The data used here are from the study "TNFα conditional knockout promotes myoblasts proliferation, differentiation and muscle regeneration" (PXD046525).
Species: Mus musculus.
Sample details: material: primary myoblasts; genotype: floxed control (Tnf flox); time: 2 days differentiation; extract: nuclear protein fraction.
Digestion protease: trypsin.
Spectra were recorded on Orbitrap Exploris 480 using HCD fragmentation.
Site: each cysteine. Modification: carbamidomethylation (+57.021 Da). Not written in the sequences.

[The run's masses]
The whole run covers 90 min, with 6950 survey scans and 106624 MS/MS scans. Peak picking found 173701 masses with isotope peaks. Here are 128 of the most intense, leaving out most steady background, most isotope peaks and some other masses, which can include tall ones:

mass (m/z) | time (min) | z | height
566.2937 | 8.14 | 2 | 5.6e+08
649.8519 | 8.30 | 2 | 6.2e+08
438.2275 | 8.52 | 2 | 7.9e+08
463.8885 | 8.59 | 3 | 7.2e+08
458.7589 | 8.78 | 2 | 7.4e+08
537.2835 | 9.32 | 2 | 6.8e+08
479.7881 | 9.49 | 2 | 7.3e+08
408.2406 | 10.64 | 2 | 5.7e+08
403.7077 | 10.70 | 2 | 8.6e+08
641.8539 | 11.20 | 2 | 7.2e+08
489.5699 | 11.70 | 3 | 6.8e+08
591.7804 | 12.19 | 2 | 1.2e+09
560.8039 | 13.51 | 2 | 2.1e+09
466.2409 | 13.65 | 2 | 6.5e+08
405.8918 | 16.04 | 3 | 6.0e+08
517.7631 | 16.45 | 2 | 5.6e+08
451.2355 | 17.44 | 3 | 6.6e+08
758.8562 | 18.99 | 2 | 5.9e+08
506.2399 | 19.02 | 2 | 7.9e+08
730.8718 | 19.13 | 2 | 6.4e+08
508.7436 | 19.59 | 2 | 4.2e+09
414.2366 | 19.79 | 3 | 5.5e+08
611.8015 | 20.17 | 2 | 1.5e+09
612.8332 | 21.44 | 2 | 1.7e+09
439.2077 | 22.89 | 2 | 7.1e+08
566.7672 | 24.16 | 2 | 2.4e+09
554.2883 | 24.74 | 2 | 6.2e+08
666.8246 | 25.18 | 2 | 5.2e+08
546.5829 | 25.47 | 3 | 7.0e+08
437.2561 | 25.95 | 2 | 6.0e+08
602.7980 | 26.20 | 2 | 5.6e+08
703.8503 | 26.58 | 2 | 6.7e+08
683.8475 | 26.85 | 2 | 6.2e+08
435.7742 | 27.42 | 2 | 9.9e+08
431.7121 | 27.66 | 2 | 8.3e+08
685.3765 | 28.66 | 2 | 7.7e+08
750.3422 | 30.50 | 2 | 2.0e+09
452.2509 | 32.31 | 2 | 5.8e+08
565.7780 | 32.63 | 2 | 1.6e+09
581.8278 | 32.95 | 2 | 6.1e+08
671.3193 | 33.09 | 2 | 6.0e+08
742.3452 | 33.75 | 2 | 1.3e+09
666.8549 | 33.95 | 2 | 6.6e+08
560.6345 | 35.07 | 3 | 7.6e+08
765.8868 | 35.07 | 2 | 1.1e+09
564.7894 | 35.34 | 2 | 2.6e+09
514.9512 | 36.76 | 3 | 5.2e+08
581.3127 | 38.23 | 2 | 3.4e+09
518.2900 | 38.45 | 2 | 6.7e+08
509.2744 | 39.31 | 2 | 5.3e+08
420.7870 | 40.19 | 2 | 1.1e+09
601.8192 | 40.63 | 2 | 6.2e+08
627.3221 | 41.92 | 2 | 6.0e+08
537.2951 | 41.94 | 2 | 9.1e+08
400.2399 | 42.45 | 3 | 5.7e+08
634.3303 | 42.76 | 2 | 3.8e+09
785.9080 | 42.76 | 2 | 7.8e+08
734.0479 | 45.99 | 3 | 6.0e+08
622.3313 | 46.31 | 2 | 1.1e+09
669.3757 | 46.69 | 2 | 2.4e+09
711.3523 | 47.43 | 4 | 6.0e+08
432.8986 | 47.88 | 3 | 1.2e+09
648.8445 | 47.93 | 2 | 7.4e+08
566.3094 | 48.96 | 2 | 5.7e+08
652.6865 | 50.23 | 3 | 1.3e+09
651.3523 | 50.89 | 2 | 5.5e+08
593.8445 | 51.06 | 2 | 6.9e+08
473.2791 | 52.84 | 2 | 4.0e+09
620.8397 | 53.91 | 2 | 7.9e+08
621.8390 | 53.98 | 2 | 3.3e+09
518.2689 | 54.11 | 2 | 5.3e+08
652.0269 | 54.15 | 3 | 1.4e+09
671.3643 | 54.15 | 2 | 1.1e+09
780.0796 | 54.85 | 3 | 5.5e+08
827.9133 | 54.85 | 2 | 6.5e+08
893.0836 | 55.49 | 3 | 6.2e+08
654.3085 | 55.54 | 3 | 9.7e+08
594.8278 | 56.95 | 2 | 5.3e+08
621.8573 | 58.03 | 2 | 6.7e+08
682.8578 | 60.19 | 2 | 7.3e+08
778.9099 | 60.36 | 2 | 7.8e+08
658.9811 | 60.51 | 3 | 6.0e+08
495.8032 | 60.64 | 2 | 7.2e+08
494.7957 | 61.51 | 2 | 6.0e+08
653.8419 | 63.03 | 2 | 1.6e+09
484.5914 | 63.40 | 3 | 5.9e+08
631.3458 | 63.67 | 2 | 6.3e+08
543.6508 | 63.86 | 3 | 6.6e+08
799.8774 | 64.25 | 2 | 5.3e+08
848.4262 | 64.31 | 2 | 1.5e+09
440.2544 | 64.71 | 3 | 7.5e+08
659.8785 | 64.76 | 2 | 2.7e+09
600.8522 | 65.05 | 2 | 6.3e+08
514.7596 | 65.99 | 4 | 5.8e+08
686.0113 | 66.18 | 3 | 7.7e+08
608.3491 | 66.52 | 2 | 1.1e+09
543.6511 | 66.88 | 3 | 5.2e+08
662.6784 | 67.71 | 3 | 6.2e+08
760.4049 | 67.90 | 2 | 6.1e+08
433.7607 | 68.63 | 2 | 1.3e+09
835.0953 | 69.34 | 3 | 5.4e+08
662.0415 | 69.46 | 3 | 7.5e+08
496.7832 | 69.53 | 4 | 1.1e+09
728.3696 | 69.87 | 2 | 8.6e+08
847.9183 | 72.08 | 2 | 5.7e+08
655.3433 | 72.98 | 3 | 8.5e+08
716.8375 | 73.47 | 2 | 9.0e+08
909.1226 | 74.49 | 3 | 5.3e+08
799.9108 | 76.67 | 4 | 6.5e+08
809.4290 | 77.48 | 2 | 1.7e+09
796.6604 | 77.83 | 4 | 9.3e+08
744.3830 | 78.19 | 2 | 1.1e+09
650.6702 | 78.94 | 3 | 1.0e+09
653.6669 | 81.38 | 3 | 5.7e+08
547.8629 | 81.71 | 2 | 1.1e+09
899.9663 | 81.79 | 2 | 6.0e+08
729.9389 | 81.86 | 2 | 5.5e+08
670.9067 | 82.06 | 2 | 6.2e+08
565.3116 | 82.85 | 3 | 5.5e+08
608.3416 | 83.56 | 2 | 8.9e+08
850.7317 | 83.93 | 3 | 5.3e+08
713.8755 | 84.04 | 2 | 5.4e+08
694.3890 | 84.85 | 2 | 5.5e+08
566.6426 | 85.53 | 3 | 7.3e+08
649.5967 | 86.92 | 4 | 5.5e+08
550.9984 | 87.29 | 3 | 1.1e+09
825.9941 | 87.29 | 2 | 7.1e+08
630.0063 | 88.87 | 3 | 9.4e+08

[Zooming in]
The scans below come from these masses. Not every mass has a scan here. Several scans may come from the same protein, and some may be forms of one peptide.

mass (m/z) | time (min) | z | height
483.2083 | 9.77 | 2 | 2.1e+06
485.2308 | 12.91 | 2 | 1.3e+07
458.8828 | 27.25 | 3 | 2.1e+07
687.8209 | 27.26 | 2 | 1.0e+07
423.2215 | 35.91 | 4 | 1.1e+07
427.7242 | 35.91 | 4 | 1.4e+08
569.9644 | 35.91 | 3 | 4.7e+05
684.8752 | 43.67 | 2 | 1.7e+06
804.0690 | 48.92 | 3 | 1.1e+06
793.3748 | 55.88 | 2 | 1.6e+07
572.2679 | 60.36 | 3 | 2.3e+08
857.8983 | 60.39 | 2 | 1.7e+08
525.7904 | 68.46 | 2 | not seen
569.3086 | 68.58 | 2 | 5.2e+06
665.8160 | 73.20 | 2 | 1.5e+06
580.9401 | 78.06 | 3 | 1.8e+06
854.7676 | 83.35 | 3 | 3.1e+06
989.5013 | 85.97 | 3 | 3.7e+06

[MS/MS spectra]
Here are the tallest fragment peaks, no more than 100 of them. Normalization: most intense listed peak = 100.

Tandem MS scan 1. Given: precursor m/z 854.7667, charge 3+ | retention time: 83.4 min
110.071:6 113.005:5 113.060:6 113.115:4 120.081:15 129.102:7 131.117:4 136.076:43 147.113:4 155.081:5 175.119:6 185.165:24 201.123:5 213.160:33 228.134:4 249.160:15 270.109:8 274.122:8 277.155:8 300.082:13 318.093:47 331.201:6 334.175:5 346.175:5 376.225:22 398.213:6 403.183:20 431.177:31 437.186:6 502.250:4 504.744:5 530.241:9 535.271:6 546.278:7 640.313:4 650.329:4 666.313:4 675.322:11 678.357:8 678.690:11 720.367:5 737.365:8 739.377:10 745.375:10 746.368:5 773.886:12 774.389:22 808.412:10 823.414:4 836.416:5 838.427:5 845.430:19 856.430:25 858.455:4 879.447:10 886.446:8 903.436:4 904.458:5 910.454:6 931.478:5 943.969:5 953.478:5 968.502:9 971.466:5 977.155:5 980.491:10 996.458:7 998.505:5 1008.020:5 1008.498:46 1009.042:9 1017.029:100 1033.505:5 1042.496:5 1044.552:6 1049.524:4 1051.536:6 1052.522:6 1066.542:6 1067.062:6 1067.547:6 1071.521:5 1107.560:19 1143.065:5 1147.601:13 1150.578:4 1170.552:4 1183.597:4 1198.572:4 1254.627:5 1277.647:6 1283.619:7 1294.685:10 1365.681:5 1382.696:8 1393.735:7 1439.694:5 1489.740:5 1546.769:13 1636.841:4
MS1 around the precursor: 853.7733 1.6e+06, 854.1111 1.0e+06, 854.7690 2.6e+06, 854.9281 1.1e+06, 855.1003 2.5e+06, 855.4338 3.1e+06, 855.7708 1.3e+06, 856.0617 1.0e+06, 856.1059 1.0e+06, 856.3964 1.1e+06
Marked peaks:
ion	m/z
y1 +K	147.11
y3 +HN	398.21
y4 +H	535.27
y5 +M	666.31
y7 +GI	836.42
y10 +PTL	1147.60
y11 +F	1294.69
y12 +V	1393.74
y17(2+)	968.50
y18(2+) +P	1017.03
y19(2+) +V	1066.54
b3 +DSD	318.09
b4 +I	431.18
b5 +V	530.24
y1-H2O	129.10
y11-NH3	1277.65
y18-H2O(2+)	1008.02
y18-NH3(2+)	1008.50
b3-H2O	300.08
a4	403.18
a5	502.25
internal-FPT	346.18
internal-PPASTW	640.31
H immonium	110.07
F immonium	120.08
First choice: DSDIVPPASTWVFPTLGIMHHNK (0.99)
Protein: Elongation factor 1-gamma (Eef1g, Q9D8N0)

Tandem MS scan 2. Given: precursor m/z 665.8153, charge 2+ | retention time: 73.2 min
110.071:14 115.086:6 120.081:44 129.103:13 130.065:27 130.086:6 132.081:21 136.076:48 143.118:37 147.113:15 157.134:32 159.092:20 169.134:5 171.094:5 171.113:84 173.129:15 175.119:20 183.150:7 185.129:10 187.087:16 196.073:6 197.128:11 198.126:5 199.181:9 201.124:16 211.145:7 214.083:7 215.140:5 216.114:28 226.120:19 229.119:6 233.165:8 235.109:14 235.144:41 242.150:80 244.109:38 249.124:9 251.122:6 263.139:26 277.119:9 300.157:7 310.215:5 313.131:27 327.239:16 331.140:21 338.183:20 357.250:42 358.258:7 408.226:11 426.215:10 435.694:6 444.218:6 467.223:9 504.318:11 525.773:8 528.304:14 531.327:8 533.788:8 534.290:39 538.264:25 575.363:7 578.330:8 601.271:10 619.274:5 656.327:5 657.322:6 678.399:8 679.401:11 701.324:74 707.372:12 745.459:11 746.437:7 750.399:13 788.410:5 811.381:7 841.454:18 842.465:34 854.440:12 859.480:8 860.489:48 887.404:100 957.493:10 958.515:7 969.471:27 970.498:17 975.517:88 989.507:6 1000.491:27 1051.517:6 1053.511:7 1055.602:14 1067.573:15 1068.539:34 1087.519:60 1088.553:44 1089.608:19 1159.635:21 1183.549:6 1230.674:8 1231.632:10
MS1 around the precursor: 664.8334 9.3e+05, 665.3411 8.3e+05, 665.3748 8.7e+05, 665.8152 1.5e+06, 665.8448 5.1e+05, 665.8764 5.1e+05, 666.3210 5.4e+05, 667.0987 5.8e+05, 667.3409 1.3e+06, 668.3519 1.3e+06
Marked peaks:
ion	m/z
y1 +R	175.12
y2 +Y	338.18
y3 +E	467.22
y4 +A	538.26
y5 +Y	701.32
y6 +W	887.40
y7 +L	1000.49
y8 +S	1087.52
b2 +GW	244.11
b3 +S	331.14
b4 +L	444.22
y6-NH3(2+)	435.69
b3-H2O	313.13
b4-H2O	426.22
a2	216.11
Y immonium	136.08
W immonium	159.09
First choice: GWSLWYAEYR (0.99)
Protein: Elongation factor 1-gamma (Eef1g, Q9D8N0)

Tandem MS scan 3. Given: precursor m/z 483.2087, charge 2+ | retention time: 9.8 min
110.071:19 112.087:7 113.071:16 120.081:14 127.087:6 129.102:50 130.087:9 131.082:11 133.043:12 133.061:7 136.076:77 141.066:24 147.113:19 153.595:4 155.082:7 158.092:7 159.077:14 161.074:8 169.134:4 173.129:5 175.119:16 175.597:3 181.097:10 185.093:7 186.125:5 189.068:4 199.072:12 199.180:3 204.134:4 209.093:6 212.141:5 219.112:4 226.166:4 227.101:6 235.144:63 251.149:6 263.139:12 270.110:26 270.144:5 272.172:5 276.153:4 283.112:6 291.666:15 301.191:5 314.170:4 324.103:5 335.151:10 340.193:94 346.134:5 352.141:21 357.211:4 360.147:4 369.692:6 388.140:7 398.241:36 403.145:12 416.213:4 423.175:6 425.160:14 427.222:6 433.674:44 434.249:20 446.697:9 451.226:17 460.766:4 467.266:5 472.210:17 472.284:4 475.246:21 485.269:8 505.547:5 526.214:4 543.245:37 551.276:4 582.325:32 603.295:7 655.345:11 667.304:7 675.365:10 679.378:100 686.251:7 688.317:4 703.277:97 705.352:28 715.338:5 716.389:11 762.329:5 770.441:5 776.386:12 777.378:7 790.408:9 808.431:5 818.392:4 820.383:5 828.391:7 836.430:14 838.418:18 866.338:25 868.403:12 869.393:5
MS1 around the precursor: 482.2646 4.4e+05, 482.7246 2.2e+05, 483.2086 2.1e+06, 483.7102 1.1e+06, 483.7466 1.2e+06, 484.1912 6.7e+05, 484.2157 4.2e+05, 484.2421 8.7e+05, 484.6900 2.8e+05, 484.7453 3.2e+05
Marked peaks:
ion	m/z
y1 +R	175.12
y2 +C	335.15
y3 +H	472.21
y4 +A	543.25
y5 +C	703.28
y5(2+)	352.14
y6 +Y	866.34
y6(2+)	433.67
b2 +VY	263.14
b3 +C	423.18
y1-NH3	158.09
y4-NH3	526.21
y5-NH3	686.25
y6-NH3(2+)	425.16
a2	235.14
H immonium	110.07
R-NH3 immonium	112.09
C(cam) immonium	133.04
Y immonium	136.08
First choice: VYCAHCR (0.99)
Protein: Glypican-1 (Gpc1, Q9QZF2)

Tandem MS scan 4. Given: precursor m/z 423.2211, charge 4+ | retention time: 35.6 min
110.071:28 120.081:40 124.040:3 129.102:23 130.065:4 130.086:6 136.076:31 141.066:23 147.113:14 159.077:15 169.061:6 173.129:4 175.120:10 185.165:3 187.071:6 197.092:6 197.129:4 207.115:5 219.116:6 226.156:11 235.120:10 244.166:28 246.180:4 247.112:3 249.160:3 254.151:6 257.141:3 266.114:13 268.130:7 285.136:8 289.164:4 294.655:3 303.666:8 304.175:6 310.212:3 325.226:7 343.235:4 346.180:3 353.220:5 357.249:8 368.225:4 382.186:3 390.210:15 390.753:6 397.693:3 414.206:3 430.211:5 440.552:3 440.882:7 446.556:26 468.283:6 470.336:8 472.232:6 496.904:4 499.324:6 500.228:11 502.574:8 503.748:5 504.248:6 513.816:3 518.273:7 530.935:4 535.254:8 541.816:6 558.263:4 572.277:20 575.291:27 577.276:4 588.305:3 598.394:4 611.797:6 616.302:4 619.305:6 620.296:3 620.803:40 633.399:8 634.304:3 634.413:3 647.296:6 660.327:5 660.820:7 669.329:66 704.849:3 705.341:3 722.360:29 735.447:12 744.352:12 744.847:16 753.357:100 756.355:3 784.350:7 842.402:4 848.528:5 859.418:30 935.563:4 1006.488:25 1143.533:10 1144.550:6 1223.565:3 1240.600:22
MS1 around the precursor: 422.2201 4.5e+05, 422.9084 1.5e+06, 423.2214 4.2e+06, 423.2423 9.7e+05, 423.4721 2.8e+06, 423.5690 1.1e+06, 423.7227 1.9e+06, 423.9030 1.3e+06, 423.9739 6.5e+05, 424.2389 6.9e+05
Marked peaks:
ion	m/z
y1 +R	175.12
y2 +N	289.16
y3 +T	390.21
y4 +Q	518.27
y5 +G	575.29
y6 +F	722.36
y7 +H	859.42
y7(2+)	430.21
y8 +F	1006.49
y8(2+)	503.75
y9(2+) +H	572.28
y10 +P	1240.60
y10(2+)	620.80
y10(3+)	414.21
y11(2+) +P	669.33
y11(3+)	446.56
y12(2+) +A	704.85
y14(3+) +LS(-18.01)	530.94
b4	353.22
y5-NH3	558.26
y10-NH3	1223.57
y10-H2O(2+)	611.80
y11-H2O(2+)	660.33
y11-NH3(2+)	660.82
a2	185.17
a4	325.23
internal-S(-18.01)A	141.07
internal-PH	235.12
internal-LS(-18.01)A	254.15
internal-HF-CO	257.14
internal-HF	285.14
internal-PHF	382.19
internal-PPHFH	616.30
H immonium	110.07
F immonium	120.08
y8(2+) 13C	504.25
First choice: VLS(-18.01)APPHFHFGQTNR (0.85)
Protein: Elongation factor 1-gamma (Eef1g, Q9D8N0)

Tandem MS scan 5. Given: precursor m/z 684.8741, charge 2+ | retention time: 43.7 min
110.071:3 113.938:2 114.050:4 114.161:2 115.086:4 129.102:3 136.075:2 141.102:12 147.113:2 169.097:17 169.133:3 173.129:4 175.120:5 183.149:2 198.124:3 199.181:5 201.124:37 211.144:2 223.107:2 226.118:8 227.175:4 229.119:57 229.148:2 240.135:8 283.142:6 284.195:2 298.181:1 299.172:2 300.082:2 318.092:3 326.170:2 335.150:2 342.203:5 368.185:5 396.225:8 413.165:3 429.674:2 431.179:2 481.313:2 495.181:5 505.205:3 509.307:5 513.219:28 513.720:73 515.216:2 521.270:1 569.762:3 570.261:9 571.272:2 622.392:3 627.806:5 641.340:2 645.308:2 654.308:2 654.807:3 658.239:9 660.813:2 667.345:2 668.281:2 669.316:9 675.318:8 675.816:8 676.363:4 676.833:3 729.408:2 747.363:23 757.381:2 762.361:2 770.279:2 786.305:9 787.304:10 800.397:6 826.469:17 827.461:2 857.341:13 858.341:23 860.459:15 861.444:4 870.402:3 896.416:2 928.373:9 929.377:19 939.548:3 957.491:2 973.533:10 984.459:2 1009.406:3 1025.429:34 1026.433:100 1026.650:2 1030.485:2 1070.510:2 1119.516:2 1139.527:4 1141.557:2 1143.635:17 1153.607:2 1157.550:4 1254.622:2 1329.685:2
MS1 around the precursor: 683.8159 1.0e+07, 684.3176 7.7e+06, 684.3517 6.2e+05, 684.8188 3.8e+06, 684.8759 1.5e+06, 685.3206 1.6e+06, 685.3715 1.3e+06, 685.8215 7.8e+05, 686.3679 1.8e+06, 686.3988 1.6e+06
Marked peaks:
ion	m/z
y1 +R	175.12
y5	521.27
y7 +PE	747.36
y8 +L	860.46
y9 +I	973.53
y11 +GL	1143.64
b2 +PQ	226.12
b3 +G	283.14
b4 +L	396.23
b5 +I	509.31
b6 +L	622.39
a2	198.12
a5	481.31
parent-NH3(2+)	676.36
First choice: PQGLILPESGTTR (0.65)
Protein: Docking protein 1 (Dok1, P97465), if the peptide is right

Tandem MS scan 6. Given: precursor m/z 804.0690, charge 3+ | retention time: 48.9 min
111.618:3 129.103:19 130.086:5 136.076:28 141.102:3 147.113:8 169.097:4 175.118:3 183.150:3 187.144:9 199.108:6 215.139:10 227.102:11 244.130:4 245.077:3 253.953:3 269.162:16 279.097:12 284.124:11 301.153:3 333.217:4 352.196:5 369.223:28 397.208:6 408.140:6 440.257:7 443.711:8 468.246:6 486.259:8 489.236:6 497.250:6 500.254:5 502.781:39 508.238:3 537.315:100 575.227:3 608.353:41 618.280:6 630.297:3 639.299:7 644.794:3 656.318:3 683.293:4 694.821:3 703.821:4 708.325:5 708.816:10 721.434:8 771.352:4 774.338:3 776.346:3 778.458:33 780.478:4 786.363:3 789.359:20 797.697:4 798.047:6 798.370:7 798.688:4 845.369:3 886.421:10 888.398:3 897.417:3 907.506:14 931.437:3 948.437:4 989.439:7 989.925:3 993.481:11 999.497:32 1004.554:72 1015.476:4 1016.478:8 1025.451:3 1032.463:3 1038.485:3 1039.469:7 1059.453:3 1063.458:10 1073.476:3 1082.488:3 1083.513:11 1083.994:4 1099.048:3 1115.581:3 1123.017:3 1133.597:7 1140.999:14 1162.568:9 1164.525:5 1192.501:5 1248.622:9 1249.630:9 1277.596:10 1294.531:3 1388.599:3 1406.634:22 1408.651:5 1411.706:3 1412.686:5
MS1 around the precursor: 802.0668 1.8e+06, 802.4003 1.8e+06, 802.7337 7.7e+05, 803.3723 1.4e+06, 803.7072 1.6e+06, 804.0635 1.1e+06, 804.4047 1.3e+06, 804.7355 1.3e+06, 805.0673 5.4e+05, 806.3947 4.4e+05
Marked peaks:
ion	m/z
y1 +R	175.12
y3 +PP	369.22
y4 +A	440.26
y5 +P	537.32
y5(2+)	269.16
y6 +A	608.35
y7 +L	721.43
y8 +G	778.46
y9 +E	907.51
y10 +P	1004.55
y10(2+)	502.78
y11 +E	1133.60
y12 +D	1248.62
y13 +Y	1411.71
b2 +LT	215.14
b7	789.36
b8 +P	886.42
b8(2+)	443.71
b9 +I	999.50
b9(2+)	500.25
b10 +Y	1162.57
b11 +D	1277.60
b11(2+)	639.30
b12 +E	1406.63
b12(2+)	703.82
b15(2+) +PEG	845.37
y3-NH3	352.20
y11-H2O	1115.58
b6-H2O	656.32
b7-H2O	771.35
b11-H2O(2+)	630.30
b12-H2O	1388.60
b12-H2O(2+)	694.82
a2	187.14
parent-H2O(3+)	798.05
internal-AP-CO	141.10
internal-AP	169.10
internal-EP-CO	199.11
internal-EP	227.10
internal-ED	245.08
internal-YD	279.10
internal-PEG	284.12
internal-PEGL	397.21
internal-YDE	408.14
internal-PEGLA	468.25
internal-DPIY	489.24
internal-PIYDE	618.28
Y immonium	136.08
y12 13C	1249.63
First choice: LTDSKEDPIYDEPEGLAPAPPR (0.99)
Protein: Docking protein 1 (Dok1, P97465)

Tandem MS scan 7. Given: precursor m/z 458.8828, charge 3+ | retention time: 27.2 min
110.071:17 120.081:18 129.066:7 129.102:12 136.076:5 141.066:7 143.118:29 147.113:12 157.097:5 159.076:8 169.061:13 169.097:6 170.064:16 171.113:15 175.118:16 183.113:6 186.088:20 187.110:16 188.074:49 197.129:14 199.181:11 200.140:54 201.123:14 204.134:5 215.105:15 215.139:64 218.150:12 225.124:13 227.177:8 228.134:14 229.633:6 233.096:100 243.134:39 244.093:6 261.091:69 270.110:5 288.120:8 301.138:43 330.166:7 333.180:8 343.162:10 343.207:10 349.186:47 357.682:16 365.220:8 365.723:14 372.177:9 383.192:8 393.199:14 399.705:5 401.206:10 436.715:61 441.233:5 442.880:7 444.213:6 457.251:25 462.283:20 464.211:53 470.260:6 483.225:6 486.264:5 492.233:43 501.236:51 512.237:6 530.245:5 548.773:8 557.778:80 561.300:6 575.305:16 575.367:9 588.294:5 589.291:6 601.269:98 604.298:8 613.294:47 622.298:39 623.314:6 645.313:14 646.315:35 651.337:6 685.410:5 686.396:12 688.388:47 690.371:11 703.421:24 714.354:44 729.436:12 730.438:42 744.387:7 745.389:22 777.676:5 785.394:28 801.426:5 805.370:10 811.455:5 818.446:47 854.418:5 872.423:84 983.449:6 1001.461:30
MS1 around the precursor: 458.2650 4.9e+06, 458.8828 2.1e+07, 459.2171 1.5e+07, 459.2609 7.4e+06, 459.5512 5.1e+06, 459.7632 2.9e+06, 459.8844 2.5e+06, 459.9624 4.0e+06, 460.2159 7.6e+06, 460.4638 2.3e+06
Marked peaks:
ion	m/z
y1 +R	175.12
y3 +SS	349.19
y4 +D	464.21
y5 +H	601.27
y5(2+)	301.14
y6 +L	714.35
y6(2+)	357.68
y7 +A	785.39
y7(2+)	393.20
y8 +S	872.42
y8(2+)	436.72
y9 +E	1001.46
y9(2+)	501.24
y10(2+) +L	557.78
y11(2+) +E	622.30
b2 +ME	261.09
y8-H2O	854.42
y9-H2O	983.45
y9-H2O(2+)	492.23
y10-H2O(2+)	548.77
y11-H2O(2+)	613.29
a2	233.10
internal-SA-H2O	141.07
internal-SA	159.08
internal-EL-CO	215.14
internal-EL-H2O	225.12
internal-EL	243.13
internal-ESA-H2O	270.11
internal-ESA	288.12
internal-LES	330.17
internal-ELE	372.18
internal-LESA	401.21
H immonium	110.07
First choice: MELESALHDSSR (0.99)
Protein: Glypican-1 (Gpc1, Q9QZF2)

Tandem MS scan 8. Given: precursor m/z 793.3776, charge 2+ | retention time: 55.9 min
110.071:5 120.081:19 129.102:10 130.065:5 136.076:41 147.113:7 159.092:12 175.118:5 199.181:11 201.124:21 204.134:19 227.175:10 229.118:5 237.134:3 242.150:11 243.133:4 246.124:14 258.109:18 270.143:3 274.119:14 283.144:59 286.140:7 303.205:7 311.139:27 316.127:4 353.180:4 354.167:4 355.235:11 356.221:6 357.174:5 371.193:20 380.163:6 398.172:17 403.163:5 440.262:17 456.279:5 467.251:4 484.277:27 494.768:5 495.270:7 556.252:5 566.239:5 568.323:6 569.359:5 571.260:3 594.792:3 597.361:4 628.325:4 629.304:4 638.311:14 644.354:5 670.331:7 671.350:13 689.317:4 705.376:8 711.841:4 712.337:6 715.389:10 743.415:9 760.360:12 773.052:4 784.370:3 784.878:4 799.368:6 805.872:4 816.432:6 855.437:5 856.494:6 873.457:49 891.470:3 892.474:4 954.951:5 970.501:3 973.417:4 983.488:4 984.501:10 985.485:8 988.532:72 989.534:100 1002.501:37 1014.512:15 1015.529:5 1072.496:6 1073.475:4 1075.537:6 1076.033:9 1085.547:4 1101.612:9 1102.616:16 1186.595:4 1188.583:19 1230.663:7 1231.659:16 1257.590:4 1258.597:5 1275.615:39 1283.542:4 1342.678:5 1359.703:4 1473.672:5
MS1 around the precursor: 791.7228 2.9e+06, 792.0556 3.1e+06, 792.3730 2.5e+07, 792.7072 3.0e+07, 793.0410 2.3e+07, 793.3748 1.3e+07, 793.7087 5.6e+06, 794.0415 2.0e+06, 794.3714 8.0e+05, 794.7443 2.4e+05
Marked peaks:
ion	m/z
y1 +K	147.11
y2 +G	204.13
y3 +V	303.21
y4 +H	440.26
y5 +Q	568.32
y6 +F	715.39
y7 +T	816.43
y8 +G	873.46
y9 +E	1002.50
y10 +W	1188.58
y10(2+)	594.79
y11 +S	1275.62
y11(2+)	638.31
y12(2+) +F	711.84
b2 +YF	311.14
b3 +S	398.17
b10	1283.54
y1-H2O	129.10
y8-H2O	855.44
y9-H2O	984.50
y9-NH3	985.49
y11-H2O	1257.59
y11-NH3	1258.60
y11-H2O(2+)	629.30
b3-H2O	380.16
b4-H2O	566.24
a2	283.14
parent-H2O(2+)	784.37
internal-HV	237.13
internal-SW-CO	246.12
internal-SW	274.12
internal-WE	316.13
internal-SWE	403.16
H immonium	110.07
F immonium	120.08
Y immonium	136.08
W immonium	159.09
y12(2+) 13C	712.34
parent-H2O(2+) 13C	784.88
First choice: YFSWEGTFQHVGK (0.99)
Protein: Elongation factor 1-gamma (Eef1g, Q9D8N0)

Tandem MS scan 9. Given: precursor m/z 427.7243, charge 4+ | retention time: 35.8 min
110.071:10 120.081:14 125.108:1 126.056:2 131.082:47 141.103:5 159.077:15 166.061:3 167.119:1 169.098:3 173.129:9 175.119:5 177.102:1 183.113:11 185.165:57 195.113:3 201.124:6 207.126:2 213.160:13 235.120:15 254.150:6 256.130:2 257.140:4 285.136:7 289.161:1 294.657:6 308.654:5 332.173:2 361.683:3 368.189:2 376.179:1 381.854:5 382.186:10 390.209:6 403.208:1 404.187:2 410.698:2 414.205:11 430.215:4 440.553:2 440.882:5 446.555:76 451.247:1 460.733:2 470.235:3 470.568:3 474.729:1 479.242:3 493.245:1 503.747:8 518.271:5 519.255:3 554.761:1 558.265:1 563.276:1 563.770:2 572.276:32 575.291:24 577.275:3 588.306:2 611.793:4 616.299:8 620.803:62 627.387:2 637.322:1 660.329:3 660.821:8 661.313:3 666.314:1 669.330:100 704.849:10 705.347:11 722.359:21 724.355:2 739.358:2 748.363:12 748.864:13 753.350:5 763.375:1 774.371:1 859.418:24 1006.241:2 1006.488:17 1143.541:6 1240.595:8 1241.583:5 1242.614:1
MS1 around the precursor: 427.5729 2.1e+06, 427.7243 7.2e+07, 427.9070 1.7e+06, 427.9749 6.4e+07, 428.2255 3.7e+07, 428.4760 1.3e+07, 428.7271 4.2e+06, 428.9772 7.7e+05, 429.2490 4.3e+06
Against scan 4, this peptide measures about 18.01 Da heavier. The peaks in common include that scan's y8(2+), y9(2+), y10, y10(2+), y10(3+), y11(2+), y11(3+) and y12(2+).
Marked peaks:
ion	m/z
y1 +R	175.12
y2 +N	289.16
y3 +T	390.21
y4 +Q	518.27
y5 +G	575.29
y6 +F	722.36
y6(2+)	361.68
y7 +H	859.42
y7(2+)	430.22
y8 +F	1006.49
y8(2+)	503.75
y9 +H	1143.54
y9(2+)	572.28
y9(3+)	381.85
y10 +P	1240.60
y10(2+)	620.80
y10(3+)	414.21
y11(2+) +P	669.33
y11(3+)	446.56
y12(2+) +A	704.85
y12(3+)	470.24
y13(2+) +S	748.36
b2 +VL	213.16
y5-NH3	558.27
y9-H2O(2+)	563.28
y10-H2O(2+)	611.79
y11-H2O(2+)	660.33
y11-NH3(2+)	660.82
y13-H2O(2+)	739.36
a2	185.17
internal-SA-CO	131.08
internal-AP-CO	141.10
internal-SA	159.08
internal-PP-CO	167.12
internal-AP	169.10
internal-LS-CO	173.13
internal-LS-H2O	183.11
internal-PP	195.11
internal-LS	201.12
internal-PH-CO	207.13
internal-PH	235.12
internal-SAP	256.13
internal-HF-CO	257.14
internal-HF	285.14
internal-PPH	332.17
internal-PHF	382.19
internal-APPH	403.21
internal-PPHF	479.24
internal-PPHFH	616.30
internal-PHFHF	666.31
H immonium	110.07
F immonium	120.08
y12(3+) 13C	470.57
y12(2+) 13C	705.35
y13(2+) 13C	748.86
First choice: VLSAPPHFHFGQTNR (0.99)
Protein: Elongation factor 1-gamma (Eef1g, Q9D8N0)

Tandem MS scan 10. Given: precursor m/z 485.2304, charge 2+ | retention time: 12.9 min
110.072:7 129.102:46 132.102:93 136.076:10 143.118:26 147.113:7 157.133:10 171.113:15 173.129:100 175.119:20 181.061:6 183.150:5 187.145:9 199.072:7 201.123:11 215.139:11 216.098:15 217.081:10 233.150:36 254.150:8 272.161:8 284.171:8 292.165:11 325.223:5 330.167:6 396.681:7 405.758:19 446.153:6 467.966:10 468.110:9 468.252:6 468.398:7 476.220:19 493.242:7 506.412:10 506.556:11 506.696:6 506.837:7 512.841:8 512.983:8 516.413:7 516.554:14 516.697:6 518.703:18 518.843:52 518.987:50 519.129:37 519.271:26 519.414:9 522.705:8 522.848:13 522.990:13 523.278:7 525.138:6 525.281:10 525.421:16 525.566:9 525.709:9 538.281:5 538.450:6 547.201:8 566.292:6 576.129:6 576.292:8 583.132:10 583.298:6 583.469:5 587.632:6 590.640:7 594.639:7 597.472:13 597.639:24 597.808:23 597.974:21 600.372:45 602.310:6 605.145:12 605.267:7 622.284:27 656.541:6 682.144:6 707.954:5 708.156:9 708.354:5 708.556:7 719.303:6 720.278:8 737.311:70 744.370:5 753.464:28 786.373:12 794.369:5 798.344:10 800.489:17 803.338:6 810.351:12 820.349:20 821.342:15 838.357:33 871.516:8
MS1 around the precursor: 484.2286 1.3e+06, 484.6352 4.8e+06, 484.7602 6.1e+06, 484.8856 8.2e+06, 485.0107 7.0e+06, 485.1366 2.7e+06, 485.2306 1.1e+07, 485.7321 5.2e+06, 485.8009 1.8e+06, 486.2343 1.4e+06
Marked peaks:
ion	m/z
y1 +L	132.10
y2 +T	233.15
b2 +KY	292.17
b4 +SN	493.24
b5 +E	622.28
b6 +D	737.31
b7 +T	838.36
y2-H2O	215.14
y3-H2O	330.17
b6-H2O	719.30
b6-NH3	720.28
b7-H2O	820.35
parent-H2O(2+)	476.22
internal-SNED	446.15
Y immonium	136.08
First choice: KYSNEDTL (0.98)
Protein: Elongation factor 1-gamma (Eef1g, Q9D8N0)

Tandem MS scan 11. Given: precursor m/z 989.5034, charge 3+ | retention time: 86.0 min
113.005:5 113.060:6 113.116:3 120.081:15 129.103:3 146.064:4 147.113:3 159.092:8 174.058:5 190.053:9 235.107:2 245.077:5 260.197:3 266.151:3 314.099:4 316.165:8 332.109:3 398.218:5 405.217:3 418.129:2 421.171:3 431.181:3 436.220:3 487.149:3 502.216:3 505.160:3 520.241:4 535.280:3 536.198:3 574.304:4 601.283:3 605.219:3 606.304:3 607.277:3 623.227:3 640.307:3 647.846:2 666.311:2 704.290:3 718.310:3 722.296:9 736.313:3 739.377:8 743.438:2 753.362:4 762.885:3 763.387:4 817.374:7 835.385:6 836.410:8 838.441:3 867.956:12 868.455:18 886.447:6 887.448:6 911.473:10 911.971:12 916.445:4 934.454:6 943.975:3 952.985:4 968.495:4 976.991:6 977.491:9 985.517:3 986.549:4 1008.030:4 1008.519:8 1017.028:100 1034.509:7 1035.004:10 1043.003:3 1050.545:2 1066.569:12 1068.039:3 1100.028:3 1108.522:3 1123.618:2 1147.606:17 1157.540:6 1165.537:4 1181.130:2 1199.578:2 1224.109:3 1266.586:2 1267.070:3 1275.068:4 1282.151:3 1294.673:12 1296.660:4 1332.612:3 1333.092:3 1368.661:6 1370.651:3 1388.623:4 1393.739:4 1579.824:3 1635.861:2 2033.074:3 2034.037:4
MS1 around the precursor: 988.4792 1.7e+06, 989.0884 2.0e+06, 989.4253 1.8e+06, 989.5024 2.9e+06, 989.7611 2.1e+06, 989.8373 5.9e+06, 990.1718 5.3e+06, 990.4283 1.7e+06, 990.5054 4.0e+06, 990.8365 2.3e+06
Compared with scan 1, this peptide measures about 404.21 Da heavier. Shared peaks include scan 1's y4, y5, y7, y10, y11, y12, y17(2+) and y18(2+). Moved by the same mass: that scan's b3 to 722.30 (b7 here), b4 to 835.39 (b8 here), b5 to 934.45 (b9 here).
Marked peaks:
ion	m/z
y1 +K	147.11
y3 +HN	398.22
y4 +H	535.28
y5 +M	666.31
y7 +GI	836.41
y9 +TL	1050.55
y10 +P	1147.61
y10(2+)	574.30
y11 +F	1294.67
y11(2+)	647.85
y12 +V	1393.74
y13 +W	1579.82
y17(2+)	968.50
y18 +P	2033.07
y18(2+)	1017.03
y19(2+) +V	1066.57
y22(2+) +SDI	1224.11
b4	405.22
b5 +D	520.24
b6 +S	607.28
b7 +D	722.30
b8 +I	835.39
b9 +V	934.45
b12 +PPA	1199.58
y1-H2O	129.10
y16-NH3(2+)	911.47
y18-H2O(2+)	1008.03
y18-NH3(2+)	1008.52
b3-H2O	316.17
b7-H2O	704.29
b8-H2O	817.37
b9-H2O	916.45
internal-SF	235.11
internal-PPA	266.15
internal-SFAD	421.17
internal-DSDI	431.18
internal-PPASTW	640.31
F immonium	120.08
W immonium	159.09
y16-NH3(2+) 13C	911.97
First choice: VSFADSDIVPPASTWVFPTLGIMHHNK (0.99)
Protein: Elongation factor 1-gamma (Eef1g, Q9D8N0)

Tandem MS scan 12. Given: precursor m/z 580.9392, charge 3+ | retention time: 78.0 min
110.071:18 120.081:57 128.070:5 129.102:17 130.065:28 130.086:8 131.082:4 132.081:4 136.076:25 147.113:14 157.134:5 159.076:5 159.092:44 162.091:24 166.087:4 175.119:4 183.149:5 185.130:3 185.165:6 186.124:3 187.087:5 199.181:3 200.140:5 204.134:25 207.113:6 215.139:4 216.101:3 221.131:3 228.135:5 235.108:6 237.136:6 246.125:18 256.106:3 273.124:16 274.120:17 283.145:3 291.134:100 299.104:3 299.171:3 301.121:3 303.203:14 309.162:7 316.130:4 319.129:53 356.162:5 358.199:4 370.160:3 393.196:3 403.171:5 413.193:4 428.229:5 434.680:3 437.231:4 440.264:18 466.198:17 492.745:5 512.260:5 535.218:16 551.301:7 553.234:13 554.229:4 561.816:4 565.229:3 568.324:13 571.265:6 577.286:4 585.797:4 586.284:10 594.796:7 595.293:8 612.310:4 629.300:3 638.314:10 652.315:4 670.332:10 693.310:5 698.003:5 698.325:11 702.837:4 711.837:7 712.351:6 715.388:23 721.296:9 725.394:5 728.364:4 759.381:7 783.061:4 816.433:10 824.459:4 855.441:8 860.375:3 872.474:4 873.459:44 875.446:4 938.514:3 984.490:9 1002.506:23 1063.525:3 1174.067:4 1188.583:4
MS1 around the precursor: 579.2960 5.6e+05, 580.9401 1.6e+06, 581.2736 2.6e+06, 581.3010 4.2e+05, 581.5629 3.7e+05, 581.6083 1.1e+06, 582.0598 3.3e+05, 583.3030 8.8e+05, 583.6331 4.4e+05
Against scan 8, this peptide measures about 155.06 Da heavier. Recurring here: that scan's y6, y7, y8, y9, y10, y10(2+), y11(2+) and y12(2+). Shifted by that mass: that scan's b2 to 466.20 (b3 here), b3 to 553.23 (b4 here).
Marked peaks:
ion	m/z
y1 +K	147.11
y2 +G	204.13
y3 +V	303.20
y4 +H	440.26
y5 +Q	568.32
y6 +F	715.39
y6(2+)	358.20
y7 +T	816.43
y8 +G	873.46
y8(2+)	437.23
y9 +E	1002.51
y10 +W	1188.58
y10(2+)	594.80
y11(2+) +S	638.31
y12(2+) +F	711.84
b2 +(+26.02)-EY	319.13
b3 +F	466.20
b4 +S	553.23
y1-H2O	129.10
y1-NH3	130.09
y2-H2O	186.12
y5-NH3	551.30
y8-H2O	855.44
y8-H2O(2+)	428.23
y9-H2O	984.49
y9-H2O(2+)	492.75
y10-H2O(2+)	585.80
y10-NH3(2+)	586.28
y11-H2O(2+)	629.30
y12-H2O(2+)	702.84
b2-H2O	301.12
b4-H2O	535.22
b5-H2O	721.30
a1	128.07
a2	291.13
internal-GT-CO	131.08
internal-GT	159.08
internal-FS-CO	207.11
internal-FS	235.11
internal-HV	237.14
internal-SW-CO	246.13
internal-SW	274.12
internal-WE	316.13
internal-FQH	413.19
internal-FQHV	512.26
H immonium	110.07
F immonium	120.08
Y immonium	136.08
W immonium	159.09
y10(2+) 13C	595.29
First choice: (+26.02)-EYFSWEGTFQHVGK (0.90)
Protein: Elongation factor 1-gamma (Eef1g, Q9D8N0)

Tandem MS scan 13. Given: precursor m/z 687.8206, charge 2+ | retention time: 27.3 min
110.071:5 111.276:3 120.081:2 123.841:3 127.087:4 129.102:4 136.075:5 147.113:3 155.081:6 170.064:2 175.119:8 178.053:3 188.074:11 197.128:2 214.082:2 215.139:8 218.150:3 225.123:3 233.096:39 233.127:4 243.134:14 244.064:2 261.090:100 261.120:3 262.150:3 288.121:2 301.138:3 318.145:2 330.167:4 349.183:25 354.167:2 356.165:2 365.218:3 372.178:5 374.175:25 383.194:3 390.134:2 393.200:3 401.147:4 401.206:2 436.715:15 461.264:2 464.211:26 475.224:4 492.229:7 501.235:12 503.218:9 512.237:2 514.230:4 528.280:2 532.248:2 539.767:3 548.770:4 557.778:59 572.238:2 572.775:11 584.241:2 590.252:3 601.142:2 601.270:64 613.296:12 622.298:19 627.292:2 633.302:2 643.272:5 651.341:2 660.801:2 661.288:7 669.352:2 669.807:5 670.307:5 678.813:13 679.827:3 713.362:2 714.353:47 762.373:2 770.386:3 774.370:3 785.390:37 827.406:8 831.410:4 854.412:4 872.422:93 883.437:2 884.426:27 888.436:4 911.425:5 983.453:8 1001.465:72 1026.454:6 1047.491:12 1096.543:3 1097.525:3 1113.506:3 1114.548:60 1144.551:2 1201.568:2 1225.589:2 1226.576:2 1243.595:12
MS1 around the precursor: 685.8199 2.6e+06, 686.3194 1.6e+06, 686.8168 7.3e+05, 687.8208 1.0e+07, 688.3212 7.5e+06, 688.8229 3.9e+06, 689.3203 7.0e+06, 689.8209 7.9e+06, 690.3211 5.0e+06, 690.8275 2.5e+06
The same neutral mass as scan 7, at another charge and at about the same time. Shared peaks include that scan's y7, y7(2+), y8, y8(2+), y9, y9(2+), y10(2+) and y11(2+).
Marked peaks:
ion	m/z
y1 +R	175.12
y2 +S	262.15
y3 +S	349.18
y4 +D	464.21
y5 +H	601.27
y6 +L	714.35
y7 +A	785.39
y7(2+)	393.20
y8 +S	872.42
y8(2+)	436.72
y9 +E	1001.47
y9(2+)	501.24
y10 +L	1114.55
y10(2+)	557.78
y11 +E	1243.60
y11(2+)	622.30
b2 +ME	261.09
b3 +L	374.18
b4 +E	503.22
b5 +S	590.25
b6 +A	661.29
b7 +L	774.37
b8 +H	911.43
b9 +D	1026.45
y5-NH3	584.24
y8-H2O	854.41
y9-H2O	983.45
y9-H2O(2+)	492.23
y10-H2O	1096.54
y10-NH3	1097.53
y10-H2O(2+)	548.77
y11-H2O	1225.59
y11-NH3	1226.58
y11-H2O(2+)	613.30
b3-H2O	356.17
b5-H2O	572.24
b6-H2O	643.27
a2	233.10
a4	475.22
a8	883.44
parent-H2O(2+)	678.81
internal-EL-CO	215.14
internal-EL-H2O	225.12
internal-EL	243.13
internal-ESA	288.12
internal-LES	330.17
internal-ELE-H2O	354.17
internal-ELE	372.18
internal-LESA	401.21
H immonium	110.07
First choice: MELESALHDSSR (0.99)
Protein: Glypican-1 (Gpc1, Q9QZF2)

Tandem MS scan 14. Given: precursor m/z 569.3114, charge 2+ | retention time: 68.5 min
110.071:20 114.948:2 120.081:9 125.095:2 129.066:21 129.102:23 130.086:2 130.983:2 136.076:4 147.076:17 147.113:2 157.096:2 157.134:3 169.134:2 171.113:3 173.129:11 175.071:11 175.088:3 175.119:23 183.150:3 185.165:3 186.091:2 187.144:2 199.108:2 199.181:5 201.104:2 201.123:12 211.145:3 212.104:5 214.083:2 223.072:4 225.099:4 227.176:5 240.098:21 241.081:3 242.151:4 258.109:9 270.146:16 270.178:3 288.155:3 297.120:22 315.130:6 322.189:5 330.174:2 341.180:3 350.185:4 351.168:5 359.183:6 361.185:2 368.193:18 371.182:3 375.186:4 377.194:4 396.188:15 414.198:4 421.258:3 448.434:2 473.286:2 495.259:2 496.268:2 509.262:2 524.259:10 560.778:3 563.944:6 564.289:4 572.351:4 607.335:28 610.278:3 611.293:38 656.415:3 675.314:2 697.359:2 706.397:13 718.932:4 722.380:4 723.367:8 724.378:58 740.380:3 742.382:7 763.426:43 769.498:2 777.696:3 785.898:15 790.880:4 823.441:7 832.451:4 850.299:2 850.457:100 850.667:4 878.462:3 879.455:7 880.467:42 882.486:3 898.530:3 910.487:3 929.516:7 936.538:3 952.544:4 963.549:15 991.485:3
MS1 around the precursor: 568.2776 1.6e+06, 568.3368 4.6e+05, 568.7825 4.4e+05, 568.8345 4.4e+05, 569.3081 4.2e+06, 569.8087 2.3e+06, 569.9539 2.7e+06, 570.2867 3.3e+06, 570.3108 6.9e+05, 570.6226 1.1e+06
Marked peaks:
ion	m/z
y1 +R	175.12
y2 +F	322.19
y3 +V	421.26
y4 +W	607.34
y5 +V	706.40
y6 +G	763.43
y7 +S	850.46
y8 +I	963.55
b2 +SS	175.07
b3 +I	288.16
b4 +S	375.19
y7-H2O	832.45
b3-H2O	270.15
b5-H2O	414.20
a2	147.08
F immonium	120.08
First choice: SSISGVWVFR (0.90)
Protein: Elongation factor 1-gamma (Eef1g, Q9D8N0)

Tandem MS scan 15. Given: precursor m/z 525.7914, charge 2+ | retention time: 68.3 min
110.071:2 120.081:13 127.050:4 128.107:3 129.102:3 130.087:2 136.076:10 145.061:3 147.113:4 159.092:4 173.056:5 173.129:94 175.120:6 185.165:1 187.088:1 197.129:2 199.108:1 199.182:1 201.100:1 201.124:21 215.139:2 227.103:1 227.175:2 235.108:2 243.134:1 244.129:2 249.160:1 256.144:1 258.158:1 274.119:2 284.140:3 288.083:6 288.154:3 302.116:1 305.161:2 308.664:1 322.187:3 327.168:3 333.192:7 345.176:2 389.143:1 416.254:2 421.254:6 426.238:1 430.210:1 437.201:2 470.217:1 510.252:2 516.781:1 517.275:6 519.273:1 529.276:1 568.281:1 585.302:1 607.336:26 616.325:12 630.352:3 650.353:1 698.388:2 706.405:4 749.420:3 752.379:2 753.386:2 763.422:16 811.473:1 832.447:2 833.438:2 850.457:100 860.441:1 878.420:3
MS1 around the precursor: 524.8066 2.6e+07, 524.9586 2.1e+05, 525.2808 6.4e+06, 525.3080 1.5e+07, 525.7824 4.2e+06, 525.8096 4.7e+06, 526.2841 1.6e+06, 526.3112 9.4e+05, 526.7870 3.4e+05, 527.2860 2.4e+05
Relative to scan 14, this peptide measures about 87.04 Da lighter. Shared peaks include that scan's y1, y2, y3, y4, y5, y6 and y7. Moved by the same mass: scan 14's b4 to 288.15 (b3 here).
Marked peaks:
ion	m/z
y1 +R	175.12
y2 +F	322.19
y3 +V	421.25
y4 +W	607.34
y5 +V	706.41
y6 +G	763.42
y7 +S	850.46
b2 +SI	201.12
b3 +S	288.15
b4 +G	345.18
y2-NH3	305.16
y7-H2O	832.45
y7-NH3	833.44
b4-H2O	327.17
b5-H2O	426.24
a2	173.13
parent-H2O(2+)	516.78
parent-NH3(2+)	517.28
internal-SG-H2O	127.05
internal-SG	145.06
internal-SGV	244.13
internal-SGVW	430.21
F immonium	120.08
W immonium	159.09
First choice: SISGVWVFR (0.99)
Protein: Elongation factor 1-gamma (Eef1g, Q9D8N0)

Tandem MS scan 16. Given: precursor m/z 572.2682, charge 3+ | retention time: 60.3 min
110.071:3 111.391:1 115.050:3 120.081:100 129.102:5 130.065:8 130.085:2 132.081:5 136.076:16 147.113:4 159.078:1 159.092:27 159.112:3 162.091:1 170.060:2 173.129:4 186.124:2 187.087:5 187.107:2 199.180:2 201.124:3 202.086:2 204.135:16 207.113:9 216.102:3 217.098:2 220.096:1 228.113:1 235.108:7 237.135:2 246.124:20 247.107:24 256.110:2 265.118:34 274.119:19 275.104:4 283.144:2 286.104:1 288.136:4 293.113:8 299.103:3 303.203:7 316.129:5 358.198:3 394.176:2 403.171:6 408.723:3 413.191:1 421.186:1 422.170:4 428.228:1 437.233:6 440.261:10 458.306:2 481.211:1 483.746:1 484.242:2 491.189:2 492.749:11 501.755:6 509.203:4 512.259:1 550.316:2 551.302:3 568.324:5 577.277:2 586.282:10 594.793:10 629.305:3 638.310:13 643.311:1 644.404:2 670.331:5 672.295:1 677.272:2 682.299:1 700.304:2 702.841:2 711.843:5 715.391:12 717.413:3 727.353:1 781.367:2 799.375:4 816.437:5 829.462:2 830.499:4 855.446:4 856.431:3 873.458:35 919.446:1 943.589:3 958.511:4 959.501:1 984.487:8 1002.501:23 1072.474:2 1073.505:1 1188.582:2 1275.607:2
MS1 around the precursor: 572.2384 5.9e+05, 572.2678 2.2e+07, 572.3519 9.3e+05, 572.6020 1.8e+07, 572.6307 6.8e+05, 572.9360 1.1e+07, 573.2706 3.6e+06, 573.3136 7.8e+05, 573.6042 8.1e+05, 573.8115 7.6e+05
Relative to scan 12, this peptide measures about 26.01 Da lighter. Shared peaks include scan 12's y7, y8, y8(2+), y9, y10, y10(2+), y11(2+) and y12(2+). Shifted by that mass: that scan's b2 to 293.11.
Marked peaks:
ion	m/z
y1 +K	147.11
y2 +G	204.14
y3 +V	303.20
y4 +H	440.26
y5 +Q	568.32
y6 +F	715.39
y6(2+)	358.20
y7 +T	816.44
y7(2+)	408.72
y8 +G	873.46
y8(2+)	437.23
y9 +E	1002.50
y9(2+)	501.76
y10 +W	1188.58
y10(2+)	594.79
y11 +S	1275.61
y11(2+)	638.31
y12(2+) +F	711.84
b2 +EY	293.11
y1-H2O	129.10
y1-NH3	130.09
y2-H2O	186.12
y2-NH3	187.11
y8-H2O	855.45
y8-NH3	856.43
y8-H2O(2+)	428.23
y9-H2O	984.49
y9-H2O(2+)	492.75
y10-NH3(2+)	586.28
y11-H2O(2+)	629.31
y12-H2O(2+)	702.84
b2-H2O	275.10
b3-H2O	422.17
b4-H2O	509.20
a2	265.12
internal-GT	159.08
internal-FS-CO	207.11
internal-FS-H2O	217.10
internal-FS	235.11
internal-HV	237.14
internal-SW-CO	246.12
internal-SW-H2O	256.11
internal-SW	274.12
internal-WE-CO	288.14
internal-WE	316.13
internal-FQH	413.19
internal-FSW	421.19
internal-FQHV	512.26
H immonium	110.07
F immonium	120.08
Y immonium	136.08
W immonium	159.09
First choice: EYFSWEGTFQHVGK (0.99)
Protein: Elongation factor 1-gamma (Eef1g, Q9D8N0)

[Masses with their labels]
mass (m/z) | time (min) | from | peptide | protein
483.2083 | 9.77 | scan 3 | VYCAHCR | Gpc1
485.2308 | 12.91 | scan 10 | KYSNEDTL | Eef1g
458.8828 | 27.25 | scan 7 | MELESALHDSSR | Gpc1
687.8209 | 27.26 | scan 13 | MELESALHDSSR | Gpc1
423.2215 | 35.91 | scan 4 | VLS(-18.01)APPHFHFGQTNR | Eef1g
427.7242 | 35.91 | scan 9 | VLSAPPHFHFGQTNR | Eef1g
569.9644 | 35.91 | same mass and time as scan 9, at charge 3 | VLSAPPHFHFGQTNR | Eef1g
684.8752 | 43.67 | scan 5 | PQGLILPESGTTR (uncertain) | Dok1, if the peptide is right
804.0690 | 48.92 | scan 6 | LTDSKEDPIYDEPEGLAPAPPR | Dok1
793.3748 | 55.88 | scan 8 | YFSWEGTFQHVGK | Eef1g
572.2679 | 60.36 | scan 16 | EYFSWEGTFQHVGK | Eef1g
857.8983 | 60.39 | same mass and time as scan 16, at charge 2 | EYFSWEGTFQHVGK | Eef1g
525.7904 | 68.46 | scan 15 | SISGVWVFR | Eef1g
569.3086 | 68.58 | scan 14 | SSISGVWVFR | Eef1g
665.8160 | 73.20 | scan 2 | GWSLWYAEYR | Eef1g
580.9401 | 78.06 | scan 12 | (+26.02)-EYFSWEGTFQHVGK | Eef1g
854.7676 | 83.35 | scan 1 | DSDIVPPASTWVFPTLGIMHHNK | Eef1g
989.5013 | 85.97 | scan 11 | VSFADSDIVPPASTWVFPTLGIMHHNK | Eef1g

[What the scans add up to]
- Scans 1, 2, 4, 8, 9, 10, 11, 12, 14, 15 and 16: 9 peptides of Elongation factor 1-gamma (Eef1g, Q9D8N0). These scans cover residues 31-45, 99-125, 296-303, 318-327, 369-378 and 415-428 of its 437 residues.
- Scans 3, 7 and 13: 2 peptides of Glypican-1 (Gpc1, Q9QZF2). These scans cover residues 83-94 and 253-259 of its 557 residues.